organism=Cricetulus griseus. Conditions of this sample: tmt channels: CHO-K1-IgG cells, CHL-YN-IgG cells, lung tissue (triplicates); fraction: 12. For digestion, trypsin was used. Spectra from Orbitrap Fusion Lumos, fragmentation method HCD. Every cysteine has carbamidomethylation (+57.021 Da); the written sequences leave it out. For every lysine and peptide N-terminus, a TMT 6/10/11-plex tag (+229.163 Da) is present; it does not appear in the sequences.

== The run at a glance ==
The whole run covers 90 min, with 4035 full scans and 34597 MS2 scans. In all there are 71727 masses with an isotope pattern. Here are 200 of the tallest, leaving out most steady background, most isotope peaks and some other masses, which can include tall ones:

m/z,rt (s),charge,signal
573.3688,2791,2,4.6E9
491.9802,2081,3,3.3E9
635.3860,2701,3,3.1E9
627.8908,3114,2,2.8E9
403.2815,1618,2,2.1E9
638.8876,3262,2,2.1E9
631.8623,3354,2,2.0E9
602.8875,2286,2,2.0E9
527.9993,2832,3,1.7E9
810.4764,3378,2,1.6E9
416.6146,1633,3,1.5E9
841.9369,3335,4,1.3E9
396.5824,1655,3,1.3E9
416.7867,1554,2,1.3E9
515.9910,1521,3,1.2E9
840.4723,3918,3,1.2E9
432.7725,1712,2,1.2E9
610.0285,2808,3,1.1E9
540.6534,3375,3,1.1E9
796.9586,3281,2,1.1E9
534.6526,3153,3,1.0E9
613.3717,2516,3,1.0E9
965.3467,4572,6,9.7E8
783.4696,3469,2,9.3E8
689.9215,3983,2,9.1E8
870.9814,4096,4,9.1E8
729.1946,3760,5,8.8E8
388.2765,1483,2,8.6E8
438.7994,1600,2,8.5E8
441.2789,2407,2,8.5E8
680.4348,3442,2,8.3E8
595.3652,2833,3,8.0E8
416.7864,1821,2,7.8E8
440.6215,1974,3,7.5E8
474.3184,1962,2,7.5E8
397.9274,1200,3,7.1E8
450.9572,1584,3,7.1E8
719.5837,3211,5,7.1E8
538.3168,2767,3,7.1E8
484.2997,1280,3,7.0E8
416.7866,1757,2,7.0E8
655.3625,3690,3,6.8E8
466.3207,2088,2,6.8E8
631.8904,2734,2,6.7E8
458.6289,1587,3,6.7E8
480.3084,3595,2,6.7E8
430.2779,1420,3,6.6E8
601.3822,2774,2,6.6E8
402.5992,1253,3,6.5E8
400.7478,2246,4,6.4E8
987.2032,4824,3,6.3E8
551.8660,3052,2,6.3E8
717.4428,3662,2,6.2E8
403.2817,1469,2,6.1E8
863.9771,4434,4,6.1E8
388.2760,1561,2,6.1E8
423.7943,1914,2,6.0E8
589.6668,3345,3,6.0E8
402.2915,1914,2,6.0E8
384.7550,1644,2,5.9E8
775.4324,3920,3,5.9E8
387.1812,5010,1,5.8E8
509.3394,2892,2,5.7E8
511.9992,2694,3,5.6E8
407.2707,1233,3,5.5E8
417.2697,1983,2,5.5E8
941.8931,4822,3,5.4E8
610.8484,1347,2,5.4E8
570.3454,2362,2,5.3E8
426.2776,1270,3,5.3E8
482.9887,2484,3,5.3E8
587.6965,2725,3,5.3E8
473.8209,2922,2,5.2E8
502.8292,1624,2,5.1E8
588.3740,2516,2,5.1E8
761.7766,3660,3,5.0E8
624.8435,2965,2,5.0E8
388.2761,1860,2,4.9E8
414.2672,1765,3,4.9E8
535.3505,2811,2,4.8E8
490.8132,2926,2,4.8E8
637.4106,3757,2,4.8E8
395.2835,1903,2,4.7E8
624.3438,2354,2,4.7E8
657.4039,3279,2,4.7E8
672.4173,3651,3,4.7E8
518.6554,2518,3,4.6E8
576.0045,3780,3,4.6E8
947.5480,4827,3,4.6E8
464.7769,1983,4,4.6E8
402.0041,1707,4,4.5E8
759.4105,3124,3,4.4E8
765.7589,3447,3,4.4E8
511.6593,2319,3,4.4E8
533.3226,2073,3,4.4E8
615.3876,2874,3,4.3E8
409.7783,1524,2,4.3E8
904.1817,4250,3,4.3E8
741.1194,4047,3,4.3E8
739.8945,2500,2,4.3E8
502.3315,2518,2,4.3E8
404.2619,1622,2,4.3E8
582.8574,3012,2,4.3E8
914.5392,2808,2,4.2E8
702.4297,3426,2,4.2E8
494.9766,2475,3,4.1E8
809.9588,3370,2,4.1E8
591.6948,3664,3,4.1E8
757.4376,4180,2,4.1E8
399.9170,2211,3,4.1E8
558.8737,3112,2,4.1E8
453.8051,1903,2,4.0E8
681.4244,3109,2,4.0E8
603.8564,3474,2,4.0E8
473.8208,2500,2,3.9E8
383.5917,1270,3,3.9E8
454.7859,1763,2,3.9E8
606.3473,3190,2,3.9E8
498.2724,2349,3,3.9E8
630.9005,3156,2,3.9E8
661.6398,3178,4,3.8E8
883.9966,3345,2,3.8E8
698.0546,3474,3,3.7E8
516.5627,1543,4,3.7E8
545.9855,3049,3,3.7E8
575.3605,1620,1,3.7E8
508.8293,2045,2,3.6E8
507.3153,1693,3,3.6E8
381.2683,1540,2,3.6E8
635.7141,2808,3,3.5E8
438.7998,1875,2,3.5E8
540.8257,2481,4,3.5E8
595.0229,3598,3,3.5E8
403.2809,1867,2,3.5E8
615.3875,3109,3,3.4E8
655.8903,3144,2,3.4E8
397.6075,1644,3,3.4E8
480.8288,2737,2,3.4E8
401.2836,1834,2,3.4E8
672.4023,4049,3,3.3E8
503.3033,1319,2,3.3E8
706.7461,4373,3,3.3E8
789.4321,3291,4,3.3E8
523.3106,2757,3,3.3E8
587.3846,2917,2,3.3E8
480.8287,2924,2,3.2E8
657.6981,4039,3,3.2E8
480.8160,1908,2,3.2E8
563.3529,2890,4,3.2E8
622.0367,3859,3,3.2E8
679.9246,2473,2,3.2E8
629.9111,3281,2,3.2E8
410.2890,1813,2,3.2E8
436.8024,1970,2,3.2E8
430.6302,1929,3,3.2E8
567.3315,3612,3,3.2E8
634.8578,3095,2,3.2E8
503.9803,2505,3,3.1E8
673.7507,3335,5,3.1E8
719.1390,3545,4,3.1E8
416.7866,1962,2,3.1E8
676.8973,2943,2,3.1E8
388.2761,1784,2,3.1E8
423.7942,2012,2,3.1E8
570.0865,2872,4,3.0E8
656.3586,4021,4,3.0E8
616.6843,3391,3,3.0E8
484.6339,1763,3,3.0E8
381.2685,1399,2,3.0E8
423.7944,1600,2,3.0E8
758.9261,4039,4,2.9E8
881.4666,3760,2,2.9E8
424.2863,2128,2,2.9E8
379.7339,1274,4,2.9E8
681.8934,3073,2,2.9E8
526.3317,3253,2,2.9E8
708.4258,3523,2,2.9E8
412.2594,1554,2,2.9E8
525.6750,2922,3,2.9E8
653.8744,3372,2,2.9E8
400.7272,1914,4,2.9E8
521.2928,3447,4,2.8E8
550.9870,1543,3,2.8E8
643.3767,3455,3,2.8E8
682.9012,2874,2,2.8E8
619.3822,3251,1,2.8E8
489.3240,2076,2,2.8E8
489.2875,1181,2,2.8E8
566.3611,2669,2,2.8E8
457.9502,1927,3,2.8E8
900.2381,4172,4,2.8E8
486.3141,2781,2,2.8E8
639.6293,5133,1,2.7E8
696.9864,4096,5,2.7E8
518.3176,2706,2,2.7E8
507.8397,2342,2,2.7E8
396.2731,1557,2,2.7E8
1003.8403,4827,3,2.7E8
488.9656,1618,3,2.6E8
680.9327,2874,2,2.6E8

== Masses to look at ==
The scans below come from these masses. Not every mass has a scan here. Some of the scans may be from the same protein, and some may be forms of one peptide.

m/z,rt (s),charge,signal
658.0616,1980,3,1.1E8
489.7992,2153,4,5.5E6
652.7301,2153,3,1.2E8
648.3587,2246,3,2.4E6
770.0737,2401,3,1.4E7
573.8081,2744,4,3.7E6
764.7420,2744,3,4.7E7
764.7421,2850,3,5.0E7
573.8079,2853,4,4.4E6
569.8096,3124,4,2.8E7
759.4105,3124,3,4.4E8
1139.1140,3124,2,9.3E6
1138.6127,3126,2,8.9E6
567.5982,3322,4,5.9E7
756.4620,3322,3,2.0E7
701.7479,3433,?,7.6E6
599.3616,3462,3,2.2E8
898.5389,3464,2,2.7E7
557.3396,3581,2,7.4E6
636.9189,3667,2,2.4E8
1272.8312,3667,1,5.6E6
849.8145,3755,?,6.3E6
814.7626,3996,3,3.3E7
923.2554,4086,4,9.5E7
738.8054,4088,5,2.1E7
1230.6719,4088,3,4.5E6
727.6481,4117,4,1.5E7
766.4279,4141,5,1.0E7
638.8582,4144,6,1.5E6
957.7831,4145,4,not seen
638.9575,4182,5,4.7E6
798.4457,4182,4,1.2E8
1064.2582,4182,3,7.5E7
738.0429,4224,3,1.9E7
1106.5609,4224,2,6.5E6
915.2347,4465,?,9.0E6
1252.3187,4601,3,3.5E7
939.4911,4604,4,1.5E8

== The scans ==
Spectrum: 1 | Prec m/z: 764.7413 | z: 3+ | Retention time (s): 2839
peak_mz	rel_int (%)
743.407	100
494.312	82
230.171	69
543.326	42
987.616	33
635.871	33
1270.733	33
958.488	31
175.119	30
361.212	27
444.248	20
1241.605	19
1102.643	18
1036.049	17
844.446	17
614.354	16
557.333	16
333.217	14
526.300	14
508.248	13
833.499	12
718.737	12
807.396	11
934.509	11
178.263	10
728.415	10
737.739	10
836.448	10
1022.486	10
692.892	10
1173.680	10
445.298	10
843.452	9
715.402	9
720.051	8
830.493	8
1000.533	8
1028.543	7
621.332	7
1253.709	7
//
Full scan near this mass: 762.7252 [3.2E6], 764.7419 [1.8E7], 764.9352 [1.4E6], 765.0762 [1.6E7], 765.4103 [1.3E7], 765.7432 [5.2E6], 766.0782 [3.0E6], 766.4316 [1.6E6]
Best match: MM(+15.99)LGETNPADSKPGTIR
Certainty: 95%
Also possible: none
From: Nucleoside diphosphate kinase (LOC100765627, G3HBD3)
Peak identities: 175.119 = y1, 543.326 = y5, 987.616 = y7, 494.312 = y7²⁺, 1102.643 = y8, 1173.680 = y9, 1270.733 = y10, 635.871 = y10²⁺, 692.892 = y11²⁺, 836.448 = y14²⁺, 361.212 = b1, 508.248 = b2, 621.332 = b3, 807.396 = b5, 1022.486 = b7, 526.300 = y5-NH3, 1253.709 = y10-NH3, 444.248 = b2-CH4SO, 557.333 = b3-CH4SO, 614.354 = b4-CH4SO, 844.446 = b6-CH4SO, 958.488 = b7-CH4SO, 1241.605 = b10-CH4SO, 333.217 = a1, 743.407 = parent-CH4SO³⁺, 445.298 = int. SK, 728.415 = int. PADSK, 230.171 = cleaved tag

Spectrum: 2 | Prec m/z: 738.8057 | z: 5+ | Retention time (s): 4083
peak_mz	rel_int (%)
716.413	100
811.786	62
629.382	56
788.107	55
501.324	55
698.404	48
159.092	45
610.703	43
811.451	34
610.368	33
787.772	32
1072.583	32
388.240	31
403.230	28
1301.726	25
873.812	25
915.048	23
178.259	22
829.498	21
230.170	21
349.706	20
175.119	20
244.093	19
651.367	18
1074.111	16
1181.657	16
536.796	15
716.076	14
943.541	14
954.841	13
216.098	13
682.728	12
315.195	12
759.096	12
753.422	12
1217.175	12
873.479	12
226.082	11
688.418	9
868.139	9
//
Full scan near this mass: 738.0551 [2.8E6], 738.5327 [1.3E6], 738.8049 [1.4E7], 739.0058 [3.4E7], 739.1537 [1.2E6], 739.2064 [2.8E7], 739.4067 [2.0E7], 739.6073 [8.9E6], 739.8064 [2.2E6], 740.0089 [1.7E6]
Best match: SALQSINEWASQTTDGKLPEVTKDVER
Certainty: 99%
Also possible: none
From: Serpin H1 (A0A8C2N2D8)
Peak identities: 175.119 = y1, 403.230 = y3, 1301.726 = y9, 651.367 = y9²⁺, 915.048 = y12²⁺, 610.368 = y12³⁺, 716.076 = y15³⁺, 787.772 = y17³⁺, 811.451 = y18³⁺, 873.479 = y19³⁺, 388.240 = b2, 501.324 = b3, 629.382 = b4, 716.413 = b5, 829.498 = b6, 943.541 = b7, 1072.583 = b8, 698.404 = b5-H2O, 688.418 = a5, 216.098 = int. QS, 226.082 = int. NE-H2O, 244.093 = int. NE, 159.092 = W immonium, 230.170 = cleaved tag, 610.703 = y12³⁺+i, 788.107 = y17³⁺+i, 811.786 = y18³⁺+i, 873.812 = y19³⁺+i

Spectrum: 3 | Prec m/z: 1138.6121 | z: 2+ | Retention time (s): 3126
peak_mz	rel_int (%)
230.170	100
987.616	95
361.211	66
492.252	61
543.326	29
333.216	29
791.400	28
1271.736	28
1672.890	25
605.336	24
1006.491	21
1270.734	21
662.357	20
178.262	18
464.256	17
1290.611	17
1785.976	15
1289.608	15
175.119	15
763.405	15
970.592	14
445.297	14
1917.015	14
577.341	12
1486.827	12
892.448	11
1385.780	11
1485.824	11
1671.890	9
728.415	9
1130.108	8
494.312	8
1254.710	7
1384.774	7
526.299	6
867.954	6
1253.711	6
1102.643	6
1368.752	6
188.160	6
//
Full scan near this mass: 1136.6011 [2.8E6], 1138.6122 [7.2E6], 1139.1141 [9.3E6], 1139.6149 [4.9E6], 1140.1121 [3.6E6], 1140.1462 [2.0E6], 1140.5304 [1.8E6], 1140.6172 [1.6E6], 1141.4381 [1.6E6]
Against scan 1, the neutral mass is about 15.99 Da lighter. The peaks in common include scan 1's b1, y1, y5, y7, y8 and y10. Moved by the same mass: scan 1's b2 to 492.252, b3 to 605.336, b5 to 791.400, b7 to 1006.491.
Best match: MMLGETNPADSKPGTIR
Certainty: 99%
Also possible: none
From: Nucleoside diphosphate kinase (LOC100765627, G3HBD3)
Peak identities: 175.119 = y1, 543.326 = y5, 987.616 = y7, 1102.643 = y8, 1270.734 = y10, 1384.774 = y11, 1485.824 = y12, 1671.890 = y14, 361.211 = b1, 492.252 = b2, 605.336 = b3, 662.357 = b4, 791.400 = b5, 892.448 = b6, 1006.491 = b7, 1289.608 = b10, 526.299 = y5-NH3, 970.592 = y7-NH3, 1253.711 = y10-NH3, 333.216 = a1, 464.256 = a2, 577.341 = a3, 763.405 = a5, 1130.108 = parent-NH3²⁺, 445.297 = int. SK, 728.415 = int. PADSK, 230.170 = cleaved tag, 1254.710 = y10-NH3+i, 1271.736 = y10+i, 1290.611 = b10+i, 1385.780 = y11+i, 1486.827 = y12+i

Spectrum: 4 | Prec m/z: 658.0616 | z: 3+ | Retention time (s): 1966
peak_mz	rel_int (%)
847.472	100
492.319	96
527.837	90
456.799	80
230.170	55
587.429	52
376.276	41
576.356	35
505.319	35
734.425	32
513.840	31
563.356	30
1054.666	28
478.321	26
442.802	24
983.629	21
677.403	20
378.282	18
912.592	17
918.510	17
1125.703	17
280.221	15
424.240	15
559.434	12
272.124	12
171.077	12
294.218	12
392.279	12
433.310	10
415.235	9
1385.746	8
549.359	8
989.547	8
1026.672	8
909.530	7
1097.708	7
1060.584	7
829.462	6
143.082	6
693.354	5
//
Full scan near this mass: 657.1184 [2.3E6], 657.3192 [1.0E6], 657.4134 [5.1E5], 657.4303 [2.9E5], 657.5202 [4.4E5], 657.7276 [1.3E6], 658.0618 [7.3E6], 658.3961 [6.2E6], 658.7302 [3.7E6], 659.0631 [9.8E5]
Best match: KPVEAAAP(+15.99)GTAEK
Certainty: 75%
Also possible: another sequence or form (25%)
From: Serpin H1 (A0A8C2N2D8), if the peptide is right
Peak identities: 376.276 = y1, 505.319 = y2, 576.356 = y3, 677.403 = y4, 734.425 = y5, 847.472 = y6, 424.240 = y6²⁺, 918.510 = y7, 989.547 = y8, 1060.584 = y9, 1385.746 = y12, 587.429 = b1, 294.218 = b1²⁺, 392.279 = b3²⁺, 912.592 = b4, 456.799 = b4²⁺, 983.629 = b5, 492.319 = b5²⁺, 1054.666 = b6, 527.837 = b6²⁺, 1125.703 = b7, 563.356 = b7²⁺, 829.462 = y6-H2O, 415.235 = y6-H2O²⁺, 559.434 = a1, 1026.672 = a6, 1097.708 = a7, 143.082 = int. AA, 171.077 = int. P(+15.99)G, 272.124 = int. EAA, 230.170 = cleaved tag

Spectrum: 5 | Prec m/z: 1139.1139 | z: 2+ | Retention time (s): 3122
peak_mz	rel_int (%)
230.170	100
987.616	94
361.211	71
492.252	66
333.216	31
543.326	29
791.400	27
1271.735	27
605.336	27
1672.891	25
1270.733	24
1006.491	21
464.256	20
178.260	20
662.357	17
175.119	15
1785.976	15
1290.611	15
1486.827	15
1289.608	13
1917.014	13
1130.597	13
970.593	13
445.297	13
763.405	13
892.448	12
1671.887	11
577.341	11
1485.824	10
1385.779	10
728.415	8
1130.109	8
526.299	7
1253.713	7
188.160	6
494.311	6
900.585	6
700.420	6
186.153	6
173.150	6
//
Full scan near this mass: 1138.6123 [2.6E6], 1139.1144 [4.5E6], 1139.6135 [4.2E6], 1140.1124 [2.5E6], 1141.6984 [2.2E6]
Best match: MMLGETNPADSKPGTIR isolated at M+1
Certainty: 99%
Also possible: none
From: Nucleoside diphosphate kinase (LOC100765627, G3HBD3)
Peak identities: 175.119 = y1, 543.326 = y5, 900.585 = y6, 987.616 = y7, 1270.733 = y10, 1485.824 = y12, 1671.887 = y14, 361.211 = b1, 492.252 = b2, 605.336 = b3, 662.357 = b4, 791.400 = b5, 892.448 = b6, 1006.491 = b7, 1289.608 = b10, 526.299 = y5-NH3, 970.593 = y7-NH3, 1253.713 = y10-NH3, 333.216 = a1, 464.256 = a2, 577.341 = a3, 763.405 = a5, 1130.109 = parent-NH3²⁺, 445.297 = int. SK, 728.415 = int. PADSK, 230.170 = cleaved tag, 1271.735 = y10+i, 1290.611 = b10+i, 1486.827 = y12+i, 1672.891 = y14+i

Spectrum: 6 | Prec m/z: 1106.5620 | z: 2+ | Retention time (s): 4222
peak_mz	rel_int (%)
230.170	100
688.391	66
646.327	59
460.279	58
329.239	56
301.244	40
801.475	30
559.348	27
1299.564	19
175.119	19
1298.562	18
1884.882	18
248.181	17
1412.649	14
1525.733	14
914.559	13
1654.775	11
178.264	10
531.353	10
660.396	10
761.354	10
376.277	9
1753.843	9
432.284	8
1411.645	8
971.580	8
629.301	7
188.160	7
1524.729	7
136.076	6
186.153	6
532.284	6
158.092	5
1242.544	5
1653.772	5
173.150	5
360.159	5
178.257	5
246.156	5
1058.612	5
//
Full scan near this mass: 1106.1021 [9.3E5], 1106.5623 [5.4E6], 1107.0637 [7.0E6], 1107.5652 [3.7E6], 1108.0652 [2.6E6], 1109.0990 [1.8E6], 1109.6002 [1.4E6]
Best match: VMVELLGSYTEDNASQAR
Certainty: 99%
Also possible: none
From: Eukaryotic translation initiation factor 3 subunit M (Eif3m, G3GZB1)
Peak identities: 175.119 = y1, 246.156 = y2, 532.284 = y5, 646.327 = y6, 761.354 = y7, 1298.562 = y12, 1411.645 = y13, 1524.729 = y14, 1653.772 = y15, 329.239 = b1, 460.279 = b2, 559.348 = b3, 688.391 = b4, 801.475 = b5, 914.559 = b6, 971.580 = b7, 1058.612 = b8, 158.092 = y1-NH3, 629.301 = y6-NH3, 301.244 = a1, 432.284 = a2, 531.353 = a3, 660.396 = a4, 360.159 = int. MVE, 136.076 = Y immonium, 230.170 = cleaved tag, 1299.564 = y12+i, 1412.649 = y13+i

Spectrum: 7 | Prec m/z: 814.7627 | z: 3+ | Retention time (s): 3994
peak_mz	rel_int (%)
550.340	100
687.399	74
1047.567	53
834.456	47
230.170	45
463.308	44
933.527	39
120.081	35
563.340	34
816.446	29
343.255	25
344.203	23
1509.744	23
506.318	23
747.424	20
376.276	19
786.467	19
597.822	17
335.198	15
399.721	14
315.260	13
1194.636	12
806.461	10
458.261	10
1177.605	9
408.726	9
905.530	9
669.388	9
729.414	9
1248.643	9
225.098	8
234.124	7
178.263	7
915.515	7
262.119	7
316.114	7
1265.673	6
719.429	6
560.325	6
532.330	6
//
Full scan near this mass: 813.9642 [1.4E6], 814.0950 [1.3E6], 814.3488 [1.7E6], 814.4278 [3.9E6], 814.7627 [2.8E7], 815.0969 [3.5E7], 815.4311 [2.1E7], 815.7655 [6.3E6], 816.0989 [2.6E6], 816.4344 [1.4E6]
Best match: LYGPSSVNFAEDFVHSSK
Certainty: 99%
Also possible: none
From: Serpin H1 (A0A8C2N2D8)
Peak identities: 376.276 = y1, 463.308 = y2, 550.340 = y3, 687.399 = y4, 344.203 = y4²⁺, 786.467 = y5, 1177.605 = y8, 1248.643 = y9, 343.255 = b1, 506.318 = b2, 563.340 = b3, 747.424 = b5, 834.456 = b6, 933.527 = b7, 1047.567 = b8, 1194.636 = b9, 1265.673 = b10, 1509.744 = b12, 532.330 = y3-H2O, 669.388 = y4-H2O, 335.198 = y4-H2O²⁺, 729.414 = b5-H2O, 816.446 = b6-H2O, 915.515 = b7-H2O, 315.260 = a1, 719.429 = a5, 806.461 = a6, 905.530 = a7, 225.098 = int. HS, 234.124 = int. NF-CO, 262.119 = int. NF, 316.114 = int. AED, 120.081 = F immonium, 230.170 = cleaved tag

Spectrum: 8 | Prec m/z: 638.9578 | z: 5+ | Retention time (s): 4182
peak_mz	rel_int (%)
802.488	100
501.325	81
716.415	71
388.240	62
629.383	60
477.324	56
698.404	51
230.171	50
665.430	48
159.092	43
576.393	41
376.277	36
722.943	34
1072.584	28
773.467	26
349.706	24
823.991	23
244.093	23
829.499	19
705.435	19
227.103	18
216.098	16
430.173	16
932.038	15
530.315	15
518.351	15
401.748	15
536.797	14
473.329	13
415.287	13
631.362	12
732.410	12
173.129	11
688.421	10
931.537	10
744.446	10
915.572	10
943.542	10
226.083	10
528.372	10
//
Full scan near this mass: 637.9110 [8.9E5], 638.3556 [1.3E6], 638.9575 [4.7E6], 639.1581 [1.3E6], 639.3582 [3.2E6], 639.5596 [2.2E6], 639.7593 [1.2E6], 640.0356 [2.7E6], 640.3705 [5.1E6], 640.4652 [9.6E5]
Against scan 2, the neutral mass is about 499.24 Da lighter. The peaks in common include scan 2's b2, b3, b4, b5, b6, b7 and b8. Shifted by that mass, divided by the ion's charge: that scan's y9 to 802.488 (y5 here), y9²⁺ to 401.748 (y5²⁺ here), y12²⁺ to 665.430 (y8²⁺ here).
Best match: SALQSINEWASQTTDGKLPEVTK
Certainty: 99%
Also possible: none
From: Serpin H1 (A0A8C2N2D8)
Peak identities: 376.277 = y1, 477.324 = y2, 576.393 = y3, 705.435 = y4, 802.488 = y5, 401.748 = y5²⁺, 915.572 = y6, 665.430 = y8²⁺, 722.943 = y9²⁺, 773.467 = y10²⁺, 823.991 = y11²⁺, 931.537 = y13²⁺, 388.240 = b2, 501.325 = b3, 629.383 = b4, 716.415 = b5, 829.499 = b6, 943.542 = b7, 1072.584 = b8, 698.404 = b5-H2O, 473.329 = a3, 688.421 = a5, 216.098 = int. QS, 226.083 = int. NE-H2O, 227.103 = int. PE, 244.093 = int. NE, 415.287 = int. GK, 430.173 = int. NEW, 528.372 = int. GKL, 530.315 = int. DGK, 631.362 = int. TDGK, 159.092 = W immonium, 230.171 = cleaved tag, 932.038 = y13²⁺+i

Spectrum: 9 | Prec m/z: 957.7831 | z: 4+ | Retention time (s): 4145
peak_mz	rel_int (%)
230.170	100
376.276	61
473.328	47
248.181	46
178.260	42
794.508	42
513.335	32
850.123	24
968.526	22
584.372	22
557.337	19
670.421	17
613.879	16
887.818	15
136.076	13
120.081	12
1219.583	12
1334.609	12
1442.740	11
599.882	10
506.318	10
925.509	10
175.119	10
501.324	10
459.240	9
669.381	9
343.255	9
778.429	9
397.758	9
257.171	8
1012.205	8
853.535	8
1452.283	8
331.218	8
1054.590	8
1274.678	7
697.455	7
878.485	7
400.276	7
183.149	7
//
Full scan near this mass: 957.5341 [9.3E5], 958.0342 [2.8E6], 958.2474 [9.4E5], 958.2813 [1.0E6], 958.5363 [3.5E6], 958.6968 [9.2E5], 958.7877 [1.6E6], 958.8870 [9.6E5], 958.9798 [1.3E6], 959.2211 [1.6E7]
Best match: TGLYNYYDDEKEKLQILEMPLAHK
Certainty: 99%
Also possible: none
From: Serpin H1 (A0A8C2N2D8)
Peak identities: 376.276 = y1, 513.335 = y2, 257.171 = y2²⁺, 584.372 = y3, 697.455 = y4, 794.508 = y5, 397.758 = y5²⁺, 1054.590 = y7, 331.218 = b1, 501.324 = b3, 778.429 = b5, 1219.583 = b8, 1334.609 = b9, 1274.678 = b15²⁺, 850.123 = b15³⁺, 887.818 = b16³⁺, 925.509 = b17³⁺, 1452.283 = b18²⁺, 968.526 = b18³⁺, 1012.205 = b19³⁺, 473.328 = a3, 136.076 = Y immonium, 230.170 = cleaved tag

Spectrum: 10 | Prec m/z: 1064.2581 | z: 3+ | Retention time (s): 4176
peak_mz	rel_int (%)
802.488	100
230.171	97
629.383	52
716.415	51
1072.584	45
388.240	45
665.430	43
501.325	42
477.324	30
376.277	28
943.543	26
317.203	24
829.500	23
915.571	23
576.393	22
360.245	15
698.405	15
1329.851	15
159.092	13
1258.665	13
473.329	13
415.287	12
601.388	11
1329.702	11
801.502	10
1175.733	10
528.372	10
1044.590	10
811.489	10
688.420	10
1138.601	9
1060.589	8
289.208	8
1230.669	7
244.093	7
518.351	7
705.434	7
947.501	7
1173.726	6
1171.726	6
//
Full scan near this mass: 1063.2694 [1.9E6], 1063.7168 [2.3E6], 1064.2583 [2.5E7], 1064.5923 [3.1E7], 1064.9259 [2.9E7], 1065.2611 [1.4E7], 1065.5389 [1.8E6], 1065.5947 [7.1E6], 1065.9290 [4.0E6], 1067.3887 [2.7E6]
Same neutral mass as scan 8, in a different charge state and at about the same time. The peaks in common include that scan's b8, y1, y2, y3, y4, y5, y6 and y8²⁺.
Best match: SALQSINEWASQTTDGKLPEVTK
Certainty: 99%
Also possible: none
From: Serpin H1 (A0A8C2N2D8)
Peak identities: 376.277 = y1, 477.324 = y2, 576.393 = y3, 705.434 = y4, 802.488 = y5, 915.571 = y6, 1329.851 = y8, 665.430 = y8²⁺, 317.203 = b1, 388.240 = b2, 501.325 = b3, 629.383 = b4, 716.415 = b5, 829.500 = b6, 943.543 = b7, 1072.584 = b8, 1258.665 = b9, 1329.702 = b10, 1138.601 = b17²⁺, 698.405 = b5-H2O, 811.489 = b6-H2O, 289.208 = a1, 360.245 = a2, 473.329 = a3, 601.388 = a4, 688.420 = a5, 801.502 = a6, 1044.590 = a8, 1230.669 = a9, 244.093 = int. NE, 415.287 = int. GK, 528.372 = int. GKL, 159.092 = W immonium, 230.171 = cleaved tag

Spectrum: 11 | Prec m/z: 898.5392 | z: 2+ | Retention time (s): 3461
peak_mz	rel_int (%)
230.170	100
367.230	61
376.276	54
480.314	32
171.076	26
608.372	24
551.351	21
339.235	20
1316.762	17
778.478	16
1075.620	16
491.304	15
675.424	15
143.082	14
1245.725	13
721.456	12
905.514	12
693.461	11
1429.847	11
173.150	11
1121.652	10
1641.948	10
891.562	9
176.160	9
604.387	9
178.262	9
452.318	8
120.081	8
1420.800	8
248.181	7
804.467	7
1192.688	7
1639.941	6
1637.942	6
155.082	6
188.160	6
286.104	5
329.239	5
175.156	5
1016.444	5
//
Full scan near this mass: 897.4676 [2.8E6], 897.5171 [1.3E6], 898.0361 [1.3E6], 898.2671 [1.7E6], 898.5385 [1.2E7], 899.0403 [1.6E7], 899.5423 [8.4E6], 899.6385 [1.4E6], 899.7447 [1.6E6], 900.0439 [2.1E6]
Best match: HLAGLGLTEAIDK
Certainty: 99%
Also possible: none
From: Serpin H1 (A0A8C2N2D8)
Peak identities: 376.276 = y1, 491.304 = y2, 604.387 = y3, 675.424 = y4, 804.467 = y5, 905.514 = y6, 1075.620 = y8, 1245.725 = y10, 1316.762 = y11, 1429.847 = y12, 367.230 = b1, 480.314 = b2, 551.351 = b3, 608.372 = b4, 721.456 = b5, 778.478 = b6, 891.562 = b7, 1121.652 = b9, 1192.688 = b10, 1420.800 = b12, 339.235 = a1, 452.318 = a2, 693.461 = a5, 230.170 = cleaved tag

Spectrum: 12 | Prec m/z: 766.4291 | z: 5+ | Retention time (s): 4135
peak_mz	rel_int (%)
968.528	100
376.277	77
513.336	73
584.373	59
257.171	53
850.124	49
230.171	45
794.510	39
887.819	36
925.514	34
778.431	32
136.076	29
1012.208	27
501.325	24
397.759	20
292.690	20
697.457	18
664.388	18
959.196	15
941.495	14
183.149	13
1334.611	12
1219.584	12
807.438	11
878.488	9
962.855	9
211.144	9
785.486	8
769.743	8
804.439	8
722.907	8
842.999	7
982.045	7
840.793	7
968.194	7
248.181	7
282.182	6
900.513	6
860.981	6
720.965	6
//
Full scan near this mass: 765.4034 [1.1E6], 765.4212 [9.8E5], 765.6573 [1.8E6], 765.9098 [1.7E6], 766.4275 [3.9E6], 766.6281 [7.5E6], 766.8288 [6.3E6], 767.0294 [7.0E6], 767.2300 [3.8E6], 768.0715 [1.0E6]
Same neutral mass as scan 9, in a different charge state and at about the same time. Recurring here: scan 9's b19³⁺, y1, y2, y2²⁺, y3, y4, y5 and y5²⁺.
Best match: TGLYNYYDDEKEKLQILEMPLAHK
Certainty: 99%
Also possible: none
From: Serpin H1 (A0A8C2N2D8)
Peak identities: 376.277 = y1, 513.336 = y2, 257.171 = y2²⁺, 584.373 = y3, 292.690 = y3²⁺, 697.457 = y4, 794.510 = y5, 397.759 = y5²⁺, 501.325 = b3, 664.388 = b4, 778.431 = b5, 941.495 = b6, 1219.584 = b8, 1334.611 = b9, 769.743 = b13³⁺, 807.438 = b14³⁺, 850.124 = b15³⁺, 887.819 = b16³⁺, 925.514 = b17³⁺, 968.528 = b18³⁺, 1012.208 = b19³⁺, 183.149 = int. PL-CO, 211.144 = int. PL, 282.182 = int. PLA, 136.076 = Y immonium, 230.171 = cleaved tag

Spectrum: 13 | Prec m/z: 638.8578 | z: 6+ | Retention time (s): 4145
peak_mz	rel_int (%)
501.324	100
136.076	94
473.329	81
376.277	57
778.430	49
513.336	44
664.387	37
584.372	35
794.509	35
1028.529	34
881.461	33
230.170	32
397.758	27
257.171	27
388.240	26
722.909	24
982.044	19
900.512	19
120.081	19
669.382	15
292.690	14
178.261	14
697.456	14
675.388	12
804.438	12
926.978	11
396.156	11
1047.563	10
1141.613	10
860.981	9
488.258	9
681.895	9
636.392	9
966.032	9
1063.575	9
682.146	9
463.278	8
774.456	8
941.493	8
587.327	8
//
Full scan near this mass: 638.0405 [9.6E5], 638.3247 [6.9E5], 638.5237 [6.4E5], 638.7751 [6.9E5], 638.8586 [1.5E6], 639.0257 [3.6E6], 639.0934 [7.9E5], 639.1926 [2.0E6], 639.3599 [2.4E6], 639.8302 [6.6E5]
Same neutral mass as scan 9, in a different charge state and at about the same time. Recurring here: that scan's b5, y1, y2, y2²⁺, y3, y4, y5 and y5²⁺.
Best match: TGLYNYYDDEKEKLQILEMPLAHK
Certainty: 90%
Also possible: none
From: Serpin H1 (A0A8C2N2D8)
Peak identities: 376.277 = y1, 513.336 = y2, 257.171 = y2²⁺, 584.372 = y3, 292.690 = y3²⁺, 697.456 = y4, 794.509 = y5, 397.758 = y5²⁺, 463.278 = y6²⁺, 388.240 = b2, 501.324 = b3, 664.387 = b4, 778.430 = b5, 941.493 = b6, 473.329 = a3, 636.392 = a4, 136.076 = Y immonium, 230.170 = cleaved tag

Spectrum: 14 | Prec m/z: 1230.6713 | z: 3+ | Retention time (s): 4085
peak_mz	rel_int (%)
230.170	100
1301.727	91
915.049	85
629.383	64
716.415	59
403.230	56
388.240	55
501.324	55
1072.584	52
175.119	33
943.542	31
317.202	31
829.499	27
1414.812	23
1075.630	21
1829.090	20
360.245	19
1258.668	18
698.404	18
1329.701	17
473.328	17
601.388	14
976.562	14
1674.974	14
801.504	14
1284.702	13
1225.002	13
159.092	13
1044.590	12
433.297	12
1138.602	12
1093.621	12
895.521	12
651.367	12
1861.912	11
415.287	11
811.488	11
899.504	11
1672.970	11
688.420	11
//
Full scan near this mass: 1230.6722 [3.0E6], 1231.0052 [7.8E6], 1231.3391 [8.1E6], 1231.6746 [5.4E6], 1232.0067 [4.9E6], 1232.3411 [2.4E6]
Same neutral mass as scan 2, at another charge and at about the same time. The peaks in common include that scan's b6, b7, b8, y1, y3, y9, y9²⁺ and y12²⁺.
Best match: SALQSINEWASQTTDGKLPEVTKDVER
Certainty: 99%
Also possible: none
From: Serpin H1 (A0A8C2N2D8)
Peak identities: 175.119 = y1, 403.230 = y3, 976.562 = y6, 1075.630 = y7, 1301.727 = y9, 651.367 = y9²⁺, 1414.812 = y10, 1829.090 = y12, 915.049 = y12²⁺, 317.202 = b1, 388.240 = b2, 501.324 = b3, 629.383 = b4, 716.415 = b5, 829.499 = b6, 943.542 = b7, 1072.584 = b8, 1258.668 = b9, 1329.701 = b10, 1861.912 = b15, 1138.602 = b17²⁺, 1284.702 = y9-NH3, 698.404 = b5-H2O, 811.488 = b6-H2O, 360.245 = a2, 473.328 = a3, 601.388 = a4, 688.420 = a5, 801.504 = a6, 1044.590 = a8, 1225.002 = parent-NH3³⁺, 415.287 = int. GK, 899.504 = int. PEVTKD, 159.092 = W immonium, 230.170 = cleaved tag

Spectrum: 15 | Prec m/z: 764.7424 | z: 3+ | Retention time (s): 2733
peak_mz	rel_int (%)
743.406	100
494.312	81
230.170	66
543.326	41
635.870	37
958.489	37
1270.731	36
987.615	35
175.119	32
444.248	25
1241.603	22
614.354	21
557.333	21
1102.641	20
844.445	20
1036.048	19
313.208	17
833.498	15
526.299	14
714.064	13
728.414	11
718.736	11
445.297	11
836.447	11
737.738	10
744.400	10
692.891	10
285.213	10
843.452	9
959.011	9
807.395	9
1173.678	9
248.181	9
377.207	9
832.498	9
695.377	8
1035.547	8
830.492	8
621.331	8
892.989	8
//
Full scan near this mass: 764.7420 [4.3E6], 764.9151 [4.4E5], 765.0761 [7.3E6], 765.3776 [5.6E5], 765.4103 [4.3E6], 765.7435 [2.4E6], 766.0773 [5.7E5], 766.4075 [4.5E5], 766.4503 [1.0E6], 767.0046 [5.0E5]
Same precursor as scan 1, but 2 min earlier. A modification may sit on another residue here, which would move the fragments between the two sites. Recurring here: scan 1's y7, y7²⁺, y8, y9, y10, y10²⁺, y11²⁺ and y14²⁺.
Best match: M(+15.99)MLGETNPADSKPGTIR
Certainty: 95%
Also possible: none
From: Nucleoside diphosphate kinase (LOC100765627, G3HBD3)
Peak identities: 175.119 = y1, 543.326 = y5, 987.615 = y7, 494.312 = y7²⁺, 1102.641 = y8, 1173.678 = y9, 1270.731 = y10, 635.870 = y10²⁺, 692.891 = y11²⁺, 836.447 = y14²⁺, 892.989 = y15²⁺, 377.207 = b1, 621.331 = b3, 807.395 = b5, 526.299 = y5-NH3, 444.248 = b2-CH4SO, 557.333 = b3-CH4SO, 614.354 = b4-CH4SO, 844.445 = b6-CH4SO, 958.489 = b7-CH4SO, 1241.603 = b10-CH4SO, 743.406 = parent-CH4SO³⁺, 445.297 = int. SK, 728.414 = int. PADSK, 230.170 = cleaved tag

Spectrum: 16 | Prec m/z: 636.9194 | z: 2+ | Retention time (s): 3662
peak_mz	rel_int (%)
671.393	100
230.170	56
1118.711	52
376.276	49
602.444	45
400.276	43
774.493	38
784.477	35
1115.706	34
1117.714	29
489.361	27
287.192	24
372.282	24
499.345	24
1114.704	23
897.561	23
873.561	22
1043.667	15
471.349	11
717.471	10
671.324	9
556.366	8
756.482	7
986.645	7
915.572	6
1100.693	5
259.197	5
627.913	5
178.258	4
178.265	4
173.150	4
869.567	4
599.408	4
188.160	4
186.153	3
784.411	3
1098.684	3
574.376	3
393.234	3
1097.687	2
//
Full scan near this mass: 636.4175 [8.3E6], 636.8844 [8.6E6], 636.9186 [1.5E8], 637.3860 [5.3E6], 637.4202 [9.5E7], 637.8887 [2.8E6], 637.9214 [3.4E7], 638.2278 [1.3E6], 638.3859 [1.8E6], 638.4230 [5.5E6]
Best match: GLVGDIIK
Certainty: 99%
Also possible: none
From: Nucleoside diphosphate kinase (LOC100765627, G3HBD3)
Peak identities: 376.276 = y1, 489.361 = y2, 602.444 = y3, 717.471 = y4, 774.493 = y5, 873.561 = y6, 986.645 = y7, 287.192 = b1, 400.276 = b2, 499.345 = b3, 556.366 = b4, 671.393 = b5, 784.477 = b6, 897.561 = b7, 756.482 = y5-H2O, 259.197 = a1, 372.282 = a2, 471.349 = a3, 869.567 = a7, 627.913 = parent-H2O²⁺, 230.170 = cleaved tag

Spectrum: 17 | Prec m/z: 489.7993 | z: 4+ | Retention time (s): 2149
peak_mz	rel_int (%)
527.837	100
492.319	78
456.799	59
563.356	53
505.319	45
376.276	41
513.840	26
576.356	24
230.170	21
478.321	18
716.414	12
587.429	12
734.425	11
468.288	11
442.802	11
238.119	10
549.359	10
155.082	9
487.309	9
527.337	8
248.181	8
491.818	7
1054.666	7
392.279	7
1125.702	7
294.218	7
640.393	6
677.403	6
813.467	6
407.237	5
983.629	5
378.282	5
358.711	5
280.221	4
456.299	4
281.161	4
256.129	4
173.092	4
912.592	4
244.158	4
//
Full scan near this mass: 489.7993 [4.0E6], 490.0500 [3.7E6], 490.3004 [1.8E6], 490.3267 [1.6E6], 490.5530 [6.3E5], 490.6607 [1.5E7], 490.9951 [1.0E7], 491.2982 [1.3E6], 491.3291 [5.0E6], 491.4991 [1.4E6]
Best match: KPVEAAAPGTAEK
Certainty: 99%
Also possible: none
From: Serpin H1 (A0A8C2N2D8)
Peak identities: 376.276 = y1, 505.319 = y2, 576.356 = y3, 677.403 = y4, 734.425 = y5, 587.429 = b1, 294.218 = b1²⁺, 392.279 = b3²⁺, 912.592 = b4, 456.799 = b4²⁺, 983.629 = b5, 492.319 = b5²⁺, 1054.666 = b6, 527.837 = b6²⁺, 1125.702 = b7, 563.356 = b7²⁺, 640.393 = b9²⁺, 487.309 = y2-H2O, 244.158 = y2-H2O²⁺, 716.414 = y5-H2O, 358.711 = y5-H2O²⁺, 813.467 = y6-H2O, 407.237 = y6-H2O²⁺, 155.082 = int. PG, 173.092 = int. TA, 238.119 = int. PGT-H2O, 256.129 = int. PGT, 230.170 = cleaved tag

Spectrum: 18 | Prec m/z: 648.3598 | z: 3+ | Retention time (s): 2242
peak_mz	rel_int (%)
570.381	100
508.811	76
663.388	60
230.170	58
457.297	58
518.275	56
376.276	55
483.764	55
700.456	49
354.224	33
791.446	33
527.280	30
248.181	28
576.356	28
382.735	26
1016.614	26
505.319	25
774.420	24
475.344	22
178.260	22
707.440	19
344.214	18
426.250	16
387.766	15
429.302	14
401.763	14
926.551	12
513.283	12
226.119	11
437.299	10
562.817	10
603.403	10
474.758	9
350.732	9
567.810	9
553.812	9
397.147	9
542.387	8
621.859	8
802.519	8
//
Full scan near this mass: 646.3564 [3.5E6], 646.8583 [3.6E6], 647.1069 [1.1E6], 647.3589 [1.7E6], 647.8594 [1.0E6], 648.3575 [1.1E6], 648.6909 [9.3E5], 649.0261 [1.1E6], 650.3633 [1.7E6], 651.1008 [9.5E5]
Best match: NIIHGSDSVQSAEK
Certainty: 99%
Also possible: none
From: Nucleoside diphosphate kinase (LOC100765627, G3HBD3)
Peak identities: 376.276 = y1, 505.319 = y2, 576.356 = y3, 663.388 = y4, 791.446 = y5, 344.214 = b1, 457.297 = b2, 570.381 = b3, 707.440 = b4, 354.224 = b4²⁺, 382.735 = b5²⁺, 426.250 = b6²⁺, 483.764 = b7²⁺, 527.280 = b8²⁺, 774.420 = y5-NH3, 474.758 = b7-H2O²⁺, 518.275 = b8-H2O²⁺, 567.810 = b9-H2O²⁺, 429.302 = a2, 542.387 = a3, 397.147 = int. HGSD, 230.170 = cleaved tag

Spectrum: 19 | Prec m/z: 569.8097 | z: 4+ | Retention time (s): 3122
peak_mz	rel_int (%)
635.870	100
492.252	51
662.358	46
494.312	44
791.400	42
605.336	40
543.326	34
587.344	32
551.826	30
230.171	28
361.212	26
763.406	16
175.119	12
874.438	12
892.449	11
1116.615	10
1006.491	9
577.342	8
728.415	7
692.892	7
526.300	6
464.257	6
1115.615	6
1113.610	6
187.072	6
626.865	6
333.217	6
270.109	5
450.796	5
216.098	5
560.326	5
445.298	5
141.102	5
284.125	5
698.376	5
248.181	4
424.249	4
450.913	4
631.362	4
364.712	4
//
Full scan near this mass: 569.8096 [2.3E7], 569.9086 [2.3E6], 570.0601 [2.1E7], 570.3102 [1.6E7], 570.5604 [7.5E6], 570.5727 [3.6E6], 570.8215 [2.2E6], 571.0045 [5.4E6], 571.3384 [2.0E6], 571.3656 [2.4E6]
Same neutral mass as scan 3, in a different charge state and at about the same time. Recurring here: scan 3's b2, b3, b4, b5, b6, b7, y1 and y5.
Best match: MMLGETNPADSKPGTIR
Certainty: 99%
Also possible: none
From: Nucleoside diphosphate kinase (LOC100765627, G3HBD3)
Peak identities: 175.119 = y1, 543.326 = y5, 450.796 = y6²⁺, 494.312 = y7²⁺, 551.826 = y8²⁺, 587.344 = y9²⁺, 635.870 = y10²⁺, 424.249 = y10³⁺, 692.892 = y11²⁺, 361.212 = b1, 492.252 = b2, 605.336 = b3, 662.358 = b4, 791.400 = b5, 892.449 = b6, 1006.491 = b7, 526.300 = y5-NH3, 626.865 = y10-H2O²⁺, 874.438 = b6-H2O, 333.217 = a1, 464.257 = a2, 577.342 = a3, 763.406 = a5, 187.072 = int. GE, 216.098 = int. TN, 284.125 = int. PAD, 445.298 = int. SK, 560.326 = int. DSK, 631.362 = int. ADSK, 728.415 = int. PADSK, 230.171 = cleaved tag

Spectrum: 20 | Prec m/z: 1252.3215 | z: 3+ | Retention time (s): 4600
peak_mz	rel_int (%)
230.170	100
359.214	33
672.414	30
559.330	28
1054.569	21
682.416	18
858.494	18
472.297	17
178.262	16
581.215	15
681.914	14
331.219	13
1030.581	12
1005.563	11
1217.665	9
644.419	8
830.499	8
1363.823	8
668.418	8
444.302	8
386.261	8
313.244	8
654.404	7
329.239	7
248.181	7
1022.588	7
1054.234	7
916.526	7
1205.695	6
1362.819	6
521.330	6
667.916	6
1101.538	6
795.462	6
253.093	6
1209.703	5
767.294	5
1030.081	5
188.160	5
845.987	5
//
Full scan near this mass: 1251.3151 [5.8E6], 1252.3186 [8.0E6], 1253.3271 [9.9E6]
Best match: EISLWFKPEELIDYKPCAHDWVYE
Certainty: 90%
Also possible: none
From: Nucleoside diphosphate kinase (LOC100765627, G3HBD3)
Peak identities: 359.214 = b1, 472.297 = b2, 559.330 = b3, 672.414 = b4, 858.494 = b5, 1005.563 = b6, 1362.819 = b7, 681.914 = b7²⁺, 1030.081 = b13²⁺, 654.404 = b4-H2O, 331.219 = a1, 444.302 = a2, 644.419 = a4, 830.499 = a5, 581.215 = int. PCAHD, 767.294 = int. PCAHDW, 230.170 = cleaved tag, 682.416 = b7²⁺+i, 1030.581 = b13²⁺+i, 1363.823 = b7+i

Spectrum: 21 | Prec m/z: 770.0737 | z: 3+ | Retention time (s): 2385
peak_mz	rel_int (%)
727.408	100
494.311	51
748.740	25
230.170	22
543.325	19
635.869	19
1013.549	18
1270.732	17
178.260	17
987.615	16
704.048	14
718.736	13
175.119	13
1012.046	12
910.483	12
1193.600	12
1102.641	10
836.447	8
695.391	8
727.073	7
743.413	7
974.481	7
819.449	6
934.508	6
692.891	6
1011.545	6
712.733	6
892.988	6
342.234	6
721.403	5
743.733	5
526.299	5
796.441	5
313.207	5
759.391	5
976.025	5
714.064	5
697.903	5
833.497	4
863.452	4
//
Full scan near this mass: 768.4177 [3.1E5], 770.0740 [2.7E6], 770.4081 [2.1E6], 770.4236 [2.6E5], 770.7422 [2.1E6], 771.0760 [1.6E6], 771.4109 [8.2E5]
Relative to scan 15, the neutral mass is about 15.99 Da heavier. The peaks in common include scan 15's y7, y7²⁺, y8, y10, y10²⁺, y11²⁺, y14²⁺ and y15²⁺.
Best match: M(+15.99)M(+15.99)LGETNPADSKPGTIR
Certainty: 99%
Also possible: none
From: Nucleoside diphosphate kinase (LOC100765627, G3HBD3)
Peak identities: 175.119 = y1, 543.325 = y5, 987.615 = y7, 494.311 = y7²⁺, 1102.641 = y8, 1270.732 = y10, 635.869 = y10²⁺, 692.891 = y11²⁺, 743.413 = y12²⁺, 836.447 = y14²⁺, 892.988 = y15²⁺, 526.299 = y5-NH3, 759.391 = b5-CH4SO, 974.481 = b7-CH4SO, 748.740 = parent-CH4SO³⁺, 230.170 = cleaved tag

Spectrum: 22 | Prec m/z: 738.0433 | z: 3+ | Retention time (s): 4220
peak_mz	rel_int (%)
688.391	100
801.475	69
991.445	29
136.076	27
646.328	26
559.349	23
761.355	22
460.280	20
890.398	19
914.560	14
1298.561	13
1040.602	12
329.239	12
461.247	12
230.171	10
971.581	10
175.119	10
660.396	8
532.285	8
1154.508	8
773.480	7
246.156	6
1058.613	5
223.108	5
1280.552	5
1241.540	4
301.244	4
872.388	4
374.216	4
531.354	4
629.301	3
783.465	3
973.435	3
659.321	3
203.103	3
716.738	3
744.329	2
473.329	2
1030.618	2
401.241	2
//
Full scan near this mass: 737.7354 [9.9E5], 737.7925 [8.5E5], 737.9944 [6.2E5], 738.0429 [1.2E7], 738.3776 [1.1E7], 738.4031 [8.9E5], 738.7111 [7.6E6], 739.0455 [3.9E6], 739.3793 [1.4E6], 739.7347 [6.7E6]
The same neutral mass as scan 6, at another charge and at about the same time. Recurring here: that scan's b7, b8, y1, y2, y5, y6, y7 and y12.
Best match: VMVELLGSYTEDNASQAR
Certainty: 99%
Also possible: none
From: Eukaryotic translation initiation factor 3 subunit M (Eif3m, G3GZB1)
Peak identities: 175.119 = y1, 246.156 = y2, 374.216 = y3, 461.247 = y4, 532.285 = y5, 646.328 = y6, 761.355 = y7, 890.398 = y8, 991.445 = y9, 1154.508 = y10, 1241.540 = y11, 1298.561 = y12, 329.239 = b1, 460.280 = b2, 559.349 = b3, 688.391 = b4, 801.475 = b5, 914.560 = b6, 971.581 = b7, 1058.613 = b8, 629.301 = y6-NH3, 744.329 = y7-NH3, 872.388 = y8-H2O, 973.435 = y9-H2O, 1280.552 = y12-H2O, 783.465 = b5-H2O, 1040.602 = b8-H2O, 301.244 = a1, 531.354 = a3, 660.396 = a4, 773.480 = a5, 1030.618 = a8, 136.076 = Y immonium, 230.171 = cleaved tag

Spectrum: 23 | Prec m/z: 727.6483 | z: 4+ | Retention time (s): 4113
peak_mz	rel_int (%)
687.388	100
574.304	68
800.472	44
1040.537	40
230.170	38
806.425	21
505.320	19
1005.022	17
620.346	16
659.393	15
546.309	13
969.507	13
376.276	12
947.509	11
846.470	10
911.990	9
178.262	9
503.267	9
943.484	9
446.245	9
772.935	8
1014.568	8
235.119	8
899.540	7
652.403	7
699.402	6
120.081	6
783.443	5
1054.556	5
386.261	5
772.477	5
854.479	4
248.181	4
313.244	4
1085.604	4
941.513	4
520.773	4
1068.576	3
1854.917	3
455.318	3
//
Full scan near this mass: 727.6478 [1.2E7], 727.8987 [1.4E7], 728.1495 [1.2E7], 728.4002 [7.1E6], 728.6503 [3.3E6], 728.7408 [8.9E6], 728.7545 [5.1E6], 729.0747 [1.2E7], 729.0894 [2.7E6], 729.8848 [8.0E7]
Best match: TDGALLVN(+0.98)AMFFKPHWDEK
Certainty: 99%
Also possible: none
From: Serpin H1 (A0A8C2N2D8)
Peak identities: 376.276 = y1, 505.320 = y2, 620.346 = y3, 806.425 = y4, 943.484 = y5, 1040.537 = y6, 520.773 = y6²⁺, 699.402 = y7²⁺, 772.935 = y8²⁺, 846.470 = y9²⁺, 911.990 = y10²⁺, 947.509 = y11²⁺, 1005.022 = y12²⁺, 1054.556 = y13²⁺, 446.245 = b2, 503.267 = b3, 574.304 = b4, 687.388 = b5, 800.472 = b6, 899.540 = b7, 1014.568 = b8, 1085.604 = b9, 1068.576 = b9-NH3, 546.309 = a4, 659.393 = a5, 772.477 = a6, 235.119 = int. PH, 455.318 = int. KP, 652.403 = int. FFK, 783.443 = int. MFFK, 120.081 = F immonium, 230.170 = cleaved tag

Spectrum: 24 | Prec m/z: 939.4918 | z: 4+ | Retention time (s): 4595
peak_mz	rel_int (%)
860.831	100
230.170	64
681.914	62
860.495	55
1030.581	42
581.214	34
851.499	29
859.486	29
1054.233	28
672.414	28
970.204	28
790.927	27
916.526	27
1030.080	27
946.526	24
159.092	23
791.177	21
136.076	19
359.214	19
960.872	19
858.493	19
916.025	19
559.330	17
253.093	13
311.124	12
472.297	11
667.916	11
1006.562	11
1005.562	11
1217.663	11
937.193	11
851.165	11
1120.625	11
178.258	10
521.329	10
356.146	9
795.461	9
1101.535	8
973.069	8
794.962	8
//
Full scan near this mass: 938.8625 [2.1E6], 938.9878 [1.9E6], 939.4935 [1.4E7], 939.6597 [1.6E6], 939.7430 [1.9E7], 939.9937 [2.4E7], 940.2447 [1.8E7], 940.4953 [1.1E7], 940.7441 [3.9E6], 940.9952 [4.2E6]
Same neutral mass as scan 20, in a different charge state and at about the same time. Shared peaks include scan 20's b1, b2, b3, b4, b5, b6, b7²⁺ and b13²⁺.
Best match: EISLWFKPEELIDYKPCAHDWVYE
Certainty: 99%
Also possible: none
From: Nucleoside diphosphate kinase (LOC100765627, G3HBD3)
Peak identities: 311.124 = y2, 359.214 = b1, 472.297 = b2, 559.330 = b3, 672.414 = b4, 858.493 = b5, 1005.562 = b6, 681.914 = b7²⁺, 794.962 = b9²⁺, 859.486 = b10²⁺, 916.025 = b11²⁺, 1030.080 = b13²⁺, 860.495 = b15³⁺, 356.146 = int. PEE, 581.214 = int. PCAHD, 136.076 = Y immonium, 159.092 = W immonium, 230.170 = cleaved tag, 795.461 = b9²⁺+i, 860.831 = b15³⁺+i, 916.526 = b11²⁺+i, 1006.562 = b6+i, 1030.581 = b13²⁺+i

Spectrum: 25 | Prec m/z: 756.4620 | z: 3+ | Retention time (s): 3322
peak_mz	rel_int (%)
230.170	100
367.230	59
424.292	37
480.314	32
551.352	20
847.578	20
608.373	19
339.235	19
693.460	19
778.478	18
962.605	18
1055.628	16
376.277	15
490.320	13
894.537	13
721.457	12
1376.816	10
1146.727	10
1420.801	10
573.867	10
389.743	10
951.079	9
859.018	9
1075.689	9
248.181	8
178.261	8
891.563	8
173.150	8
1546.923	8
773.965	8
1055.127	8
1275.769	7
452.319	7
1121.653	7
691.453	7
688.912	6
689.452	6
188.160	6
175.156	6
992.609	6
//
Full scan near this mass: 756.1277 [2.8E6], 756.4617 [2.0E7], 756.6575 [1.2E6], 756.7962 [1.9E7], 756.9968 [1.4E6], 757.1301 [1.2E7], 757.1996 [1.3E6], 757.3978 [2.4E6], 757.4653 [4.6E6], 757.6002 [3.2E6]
Compared with scan 11, this peptide measures about 471.30 Da heavier. Recurring here: scan 11's b3, b4, b5, b6, b7, b9, b12 and y1. Shifted by that mass: scan 11's y2 to 962.605 (y4 here), y3 to 1075.689 (y5 here), y4 to 1146.727 (y6 here), y5 to 1275.769 (y7 here), y6 to 1376.816 (y8 here).
Best match: HLAGLGLTEAIDKNK
Certainty: 99%
Also possible: none
From: Serpin H1 (A0A8C2N2D8)
Peak identities: 376.277 = y1, 490.320 = y2, 847.578 = y3, 424.292 = y3²⁺, 962.605 = y4, 1075.689 = y5, 1146.727 = y6, 573.867 = y6²⁺, 1275.769 = y7, 1376.816 = y8, 688.912 = y8²⁺, 1546.923 = y10, 773.965 = y10²⁺, 859.018 = y12²⁺, 894.537 = y13²⁺, 951.079 = y14²⁺, 367.230 = b1, 480.314 = b2, 551.352 = b3, 608.373 = b4, 721.457 = b5, 778.478 = b6, 389.743 = b6²⁺, 891.563 = b7, 992.609 = b8, 1121.653 = b9, 1420.801 = b12, 339.235 = a1, 452.319 = a2, 693.460 = a5, 230.170 = cleaved tag

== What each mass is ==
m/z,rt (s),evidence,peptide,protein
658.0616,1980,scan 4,KPVEAAAP(+15.99)GTAEK (uncertain),"Serpin H1 (A0A8C2N2D8), if the peptide is right"
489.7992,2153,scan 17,KPVEAAAPGTAEK,Serpin H1 (A0A8C2N2D8)
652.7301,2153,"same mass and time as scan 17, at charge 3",KPVEAAAPGTAEK,Serpin H1 (A0A8C2N2D8)
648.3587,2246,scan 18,NIIHGSDSVQSAEK,Nucleoside diphosphate kinase (G3HBD3)
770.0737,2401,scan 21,M(+15.99)M(+15.99)LGETNPADSKPGTIR,Nucleoside diphosphate kinase (G3HBD3)
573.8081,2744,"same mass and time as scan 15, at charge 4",M(+15.99)MLGETNPADSKPGTIR,Nucleoside diphosphate kinase (G3HBD3)
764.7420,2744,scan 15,M(+15.99)MLGETNPADSKPGTIR,Nucleoside diphosphate kinase (G3HBD3)
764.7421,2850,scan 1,MM(+15.99)LGETNPADSKPGTIR,Nucleoside diphosphate kinase (G3HBD3)
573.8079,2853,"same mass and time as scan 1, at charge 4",MM(+15.99)LGETNPADSKPGTIR,Nucleoside diphosphate kinase (G3HBD3)
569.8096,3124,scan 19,MMLGETNPADSKPGTIR,Nucleoside diphosphate kinase (G3HBD3)
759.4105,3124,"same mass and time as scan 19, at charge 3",MMLGETNPADSKPGTIR,Nucleoside diphosphate kinase (G3HBD3)
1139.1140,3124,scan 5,MMLGETNPADSKPGTIR isolated at M+1,Nucleoside diphosphate kinase (G3HBD3)
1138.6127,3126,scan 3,MMLGETNPADSKPGTIR,Nucleoside diphosphate kinase (G3HBD3)
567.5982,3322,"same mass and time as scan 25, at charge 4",HLAGLGLTEAIDKNK,Serpin H1 (A0A8C2N2D8)
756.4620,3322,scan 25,HLAGLGLTEAIDKNK,Serpin H1 (A0A8C2N2D8)
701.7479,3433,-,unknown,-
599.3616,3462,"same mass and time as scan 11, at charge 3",HLAGLGLTEAIDK,Serpin H1 (A0A8C2N2D8)
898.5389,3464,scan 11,HLAGLGLTEAIDK,Serpin H1 (A0A8C2N2D8)
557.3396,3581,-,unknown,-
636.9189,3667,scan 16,GLVGDIIK,Nucleoside diphosphate kinase (G3HBD3)
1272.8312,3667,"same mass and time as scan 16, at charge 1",GLVGDIIK,Nucleoside diphosphate kinase (G3HBD3)
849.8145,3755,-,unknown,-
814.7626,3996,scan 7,LYGPSSVNFAEDFVHSSK,Serpin H1 (A0A8C2N2D8)
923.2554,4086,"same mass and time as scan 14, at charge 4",SALQSINEWASQTTDGKLPEVTKDVER,Serpin H1 (A0A8C2N2D8)
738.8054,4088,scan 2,SALQSINEWASQTTDGKLPEVTKDVER,Serpin H1 (A0A8C2N2D8)
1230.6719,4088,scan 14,SALQSINEWASQTTDGKLPEVTKDVER,Serpin H1 (A0A8C2N2D8)
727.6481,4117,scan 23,TDGALLVN(+0.98)AMFFKPHWDEK,Serpin H1 (A0A8C2N2D8)
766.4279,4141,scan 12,TGLYNYYDDEKEKLQILEMPLAHK,Serpin H1 (A0A8C2N2D8)
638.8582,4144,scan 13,TGLYNYYDDEKEKLQILEMPLAHK,Serpin H1 (A0A8C2N2D8)
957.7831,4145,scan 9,TGLYNYYDDEKEKLQILEMPLAHK,Serpin H1 (A0A8C2N2D8)
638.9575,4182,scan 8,SALQSINEWASQTTDGKLPEVTK,Serpin H1 (A0A8C2N2D8)
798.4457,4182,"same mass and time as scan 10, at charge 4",SALQSINEWASQTTDGKLPEVTK,Serpin H1 (A0A8C2N2D8)
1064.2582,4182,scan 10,SALQSINEWASQTTDGKLPEVTK,Serpin H1 (A0A8C2N2D8)
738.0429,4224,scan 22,VMVELLGSYTEDNASQAR,Eif3m
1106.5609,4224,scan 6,VMVELLGSYTEDNASQAR,Eif3m
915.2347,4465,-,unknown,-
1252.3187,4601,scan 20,EISLWFKPEELIDYKPCAHDWVYE,Nucleoside diphosphate kinase (G3HBD3)
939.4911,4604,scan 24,EISLWFKPEELIDYKPCAHDWVYE,Nucleoside diphosphate kinase (G3HBD3)

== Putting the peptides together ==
- Scans 1, 3, 5, 15, 16, 18, 19, 20, 21 and 24: 4 peptides of Nucleoside diphosphate kinase (LOC100765627, G3HBD3). These scans cover residues 19-26, 89-105 and 115-152 of its 152 residues.
- Scans 2, 7, 8, 9, 10, 11, 12, 13, 14, 17, 23 and 25: 8 peptides of Serpin H1 (A0A8C2N2D8). These scans cover residues 22-34, 133-150, 167-212, 239-262 and 319-333 of its 417 residues. Scan 4 may belong here too.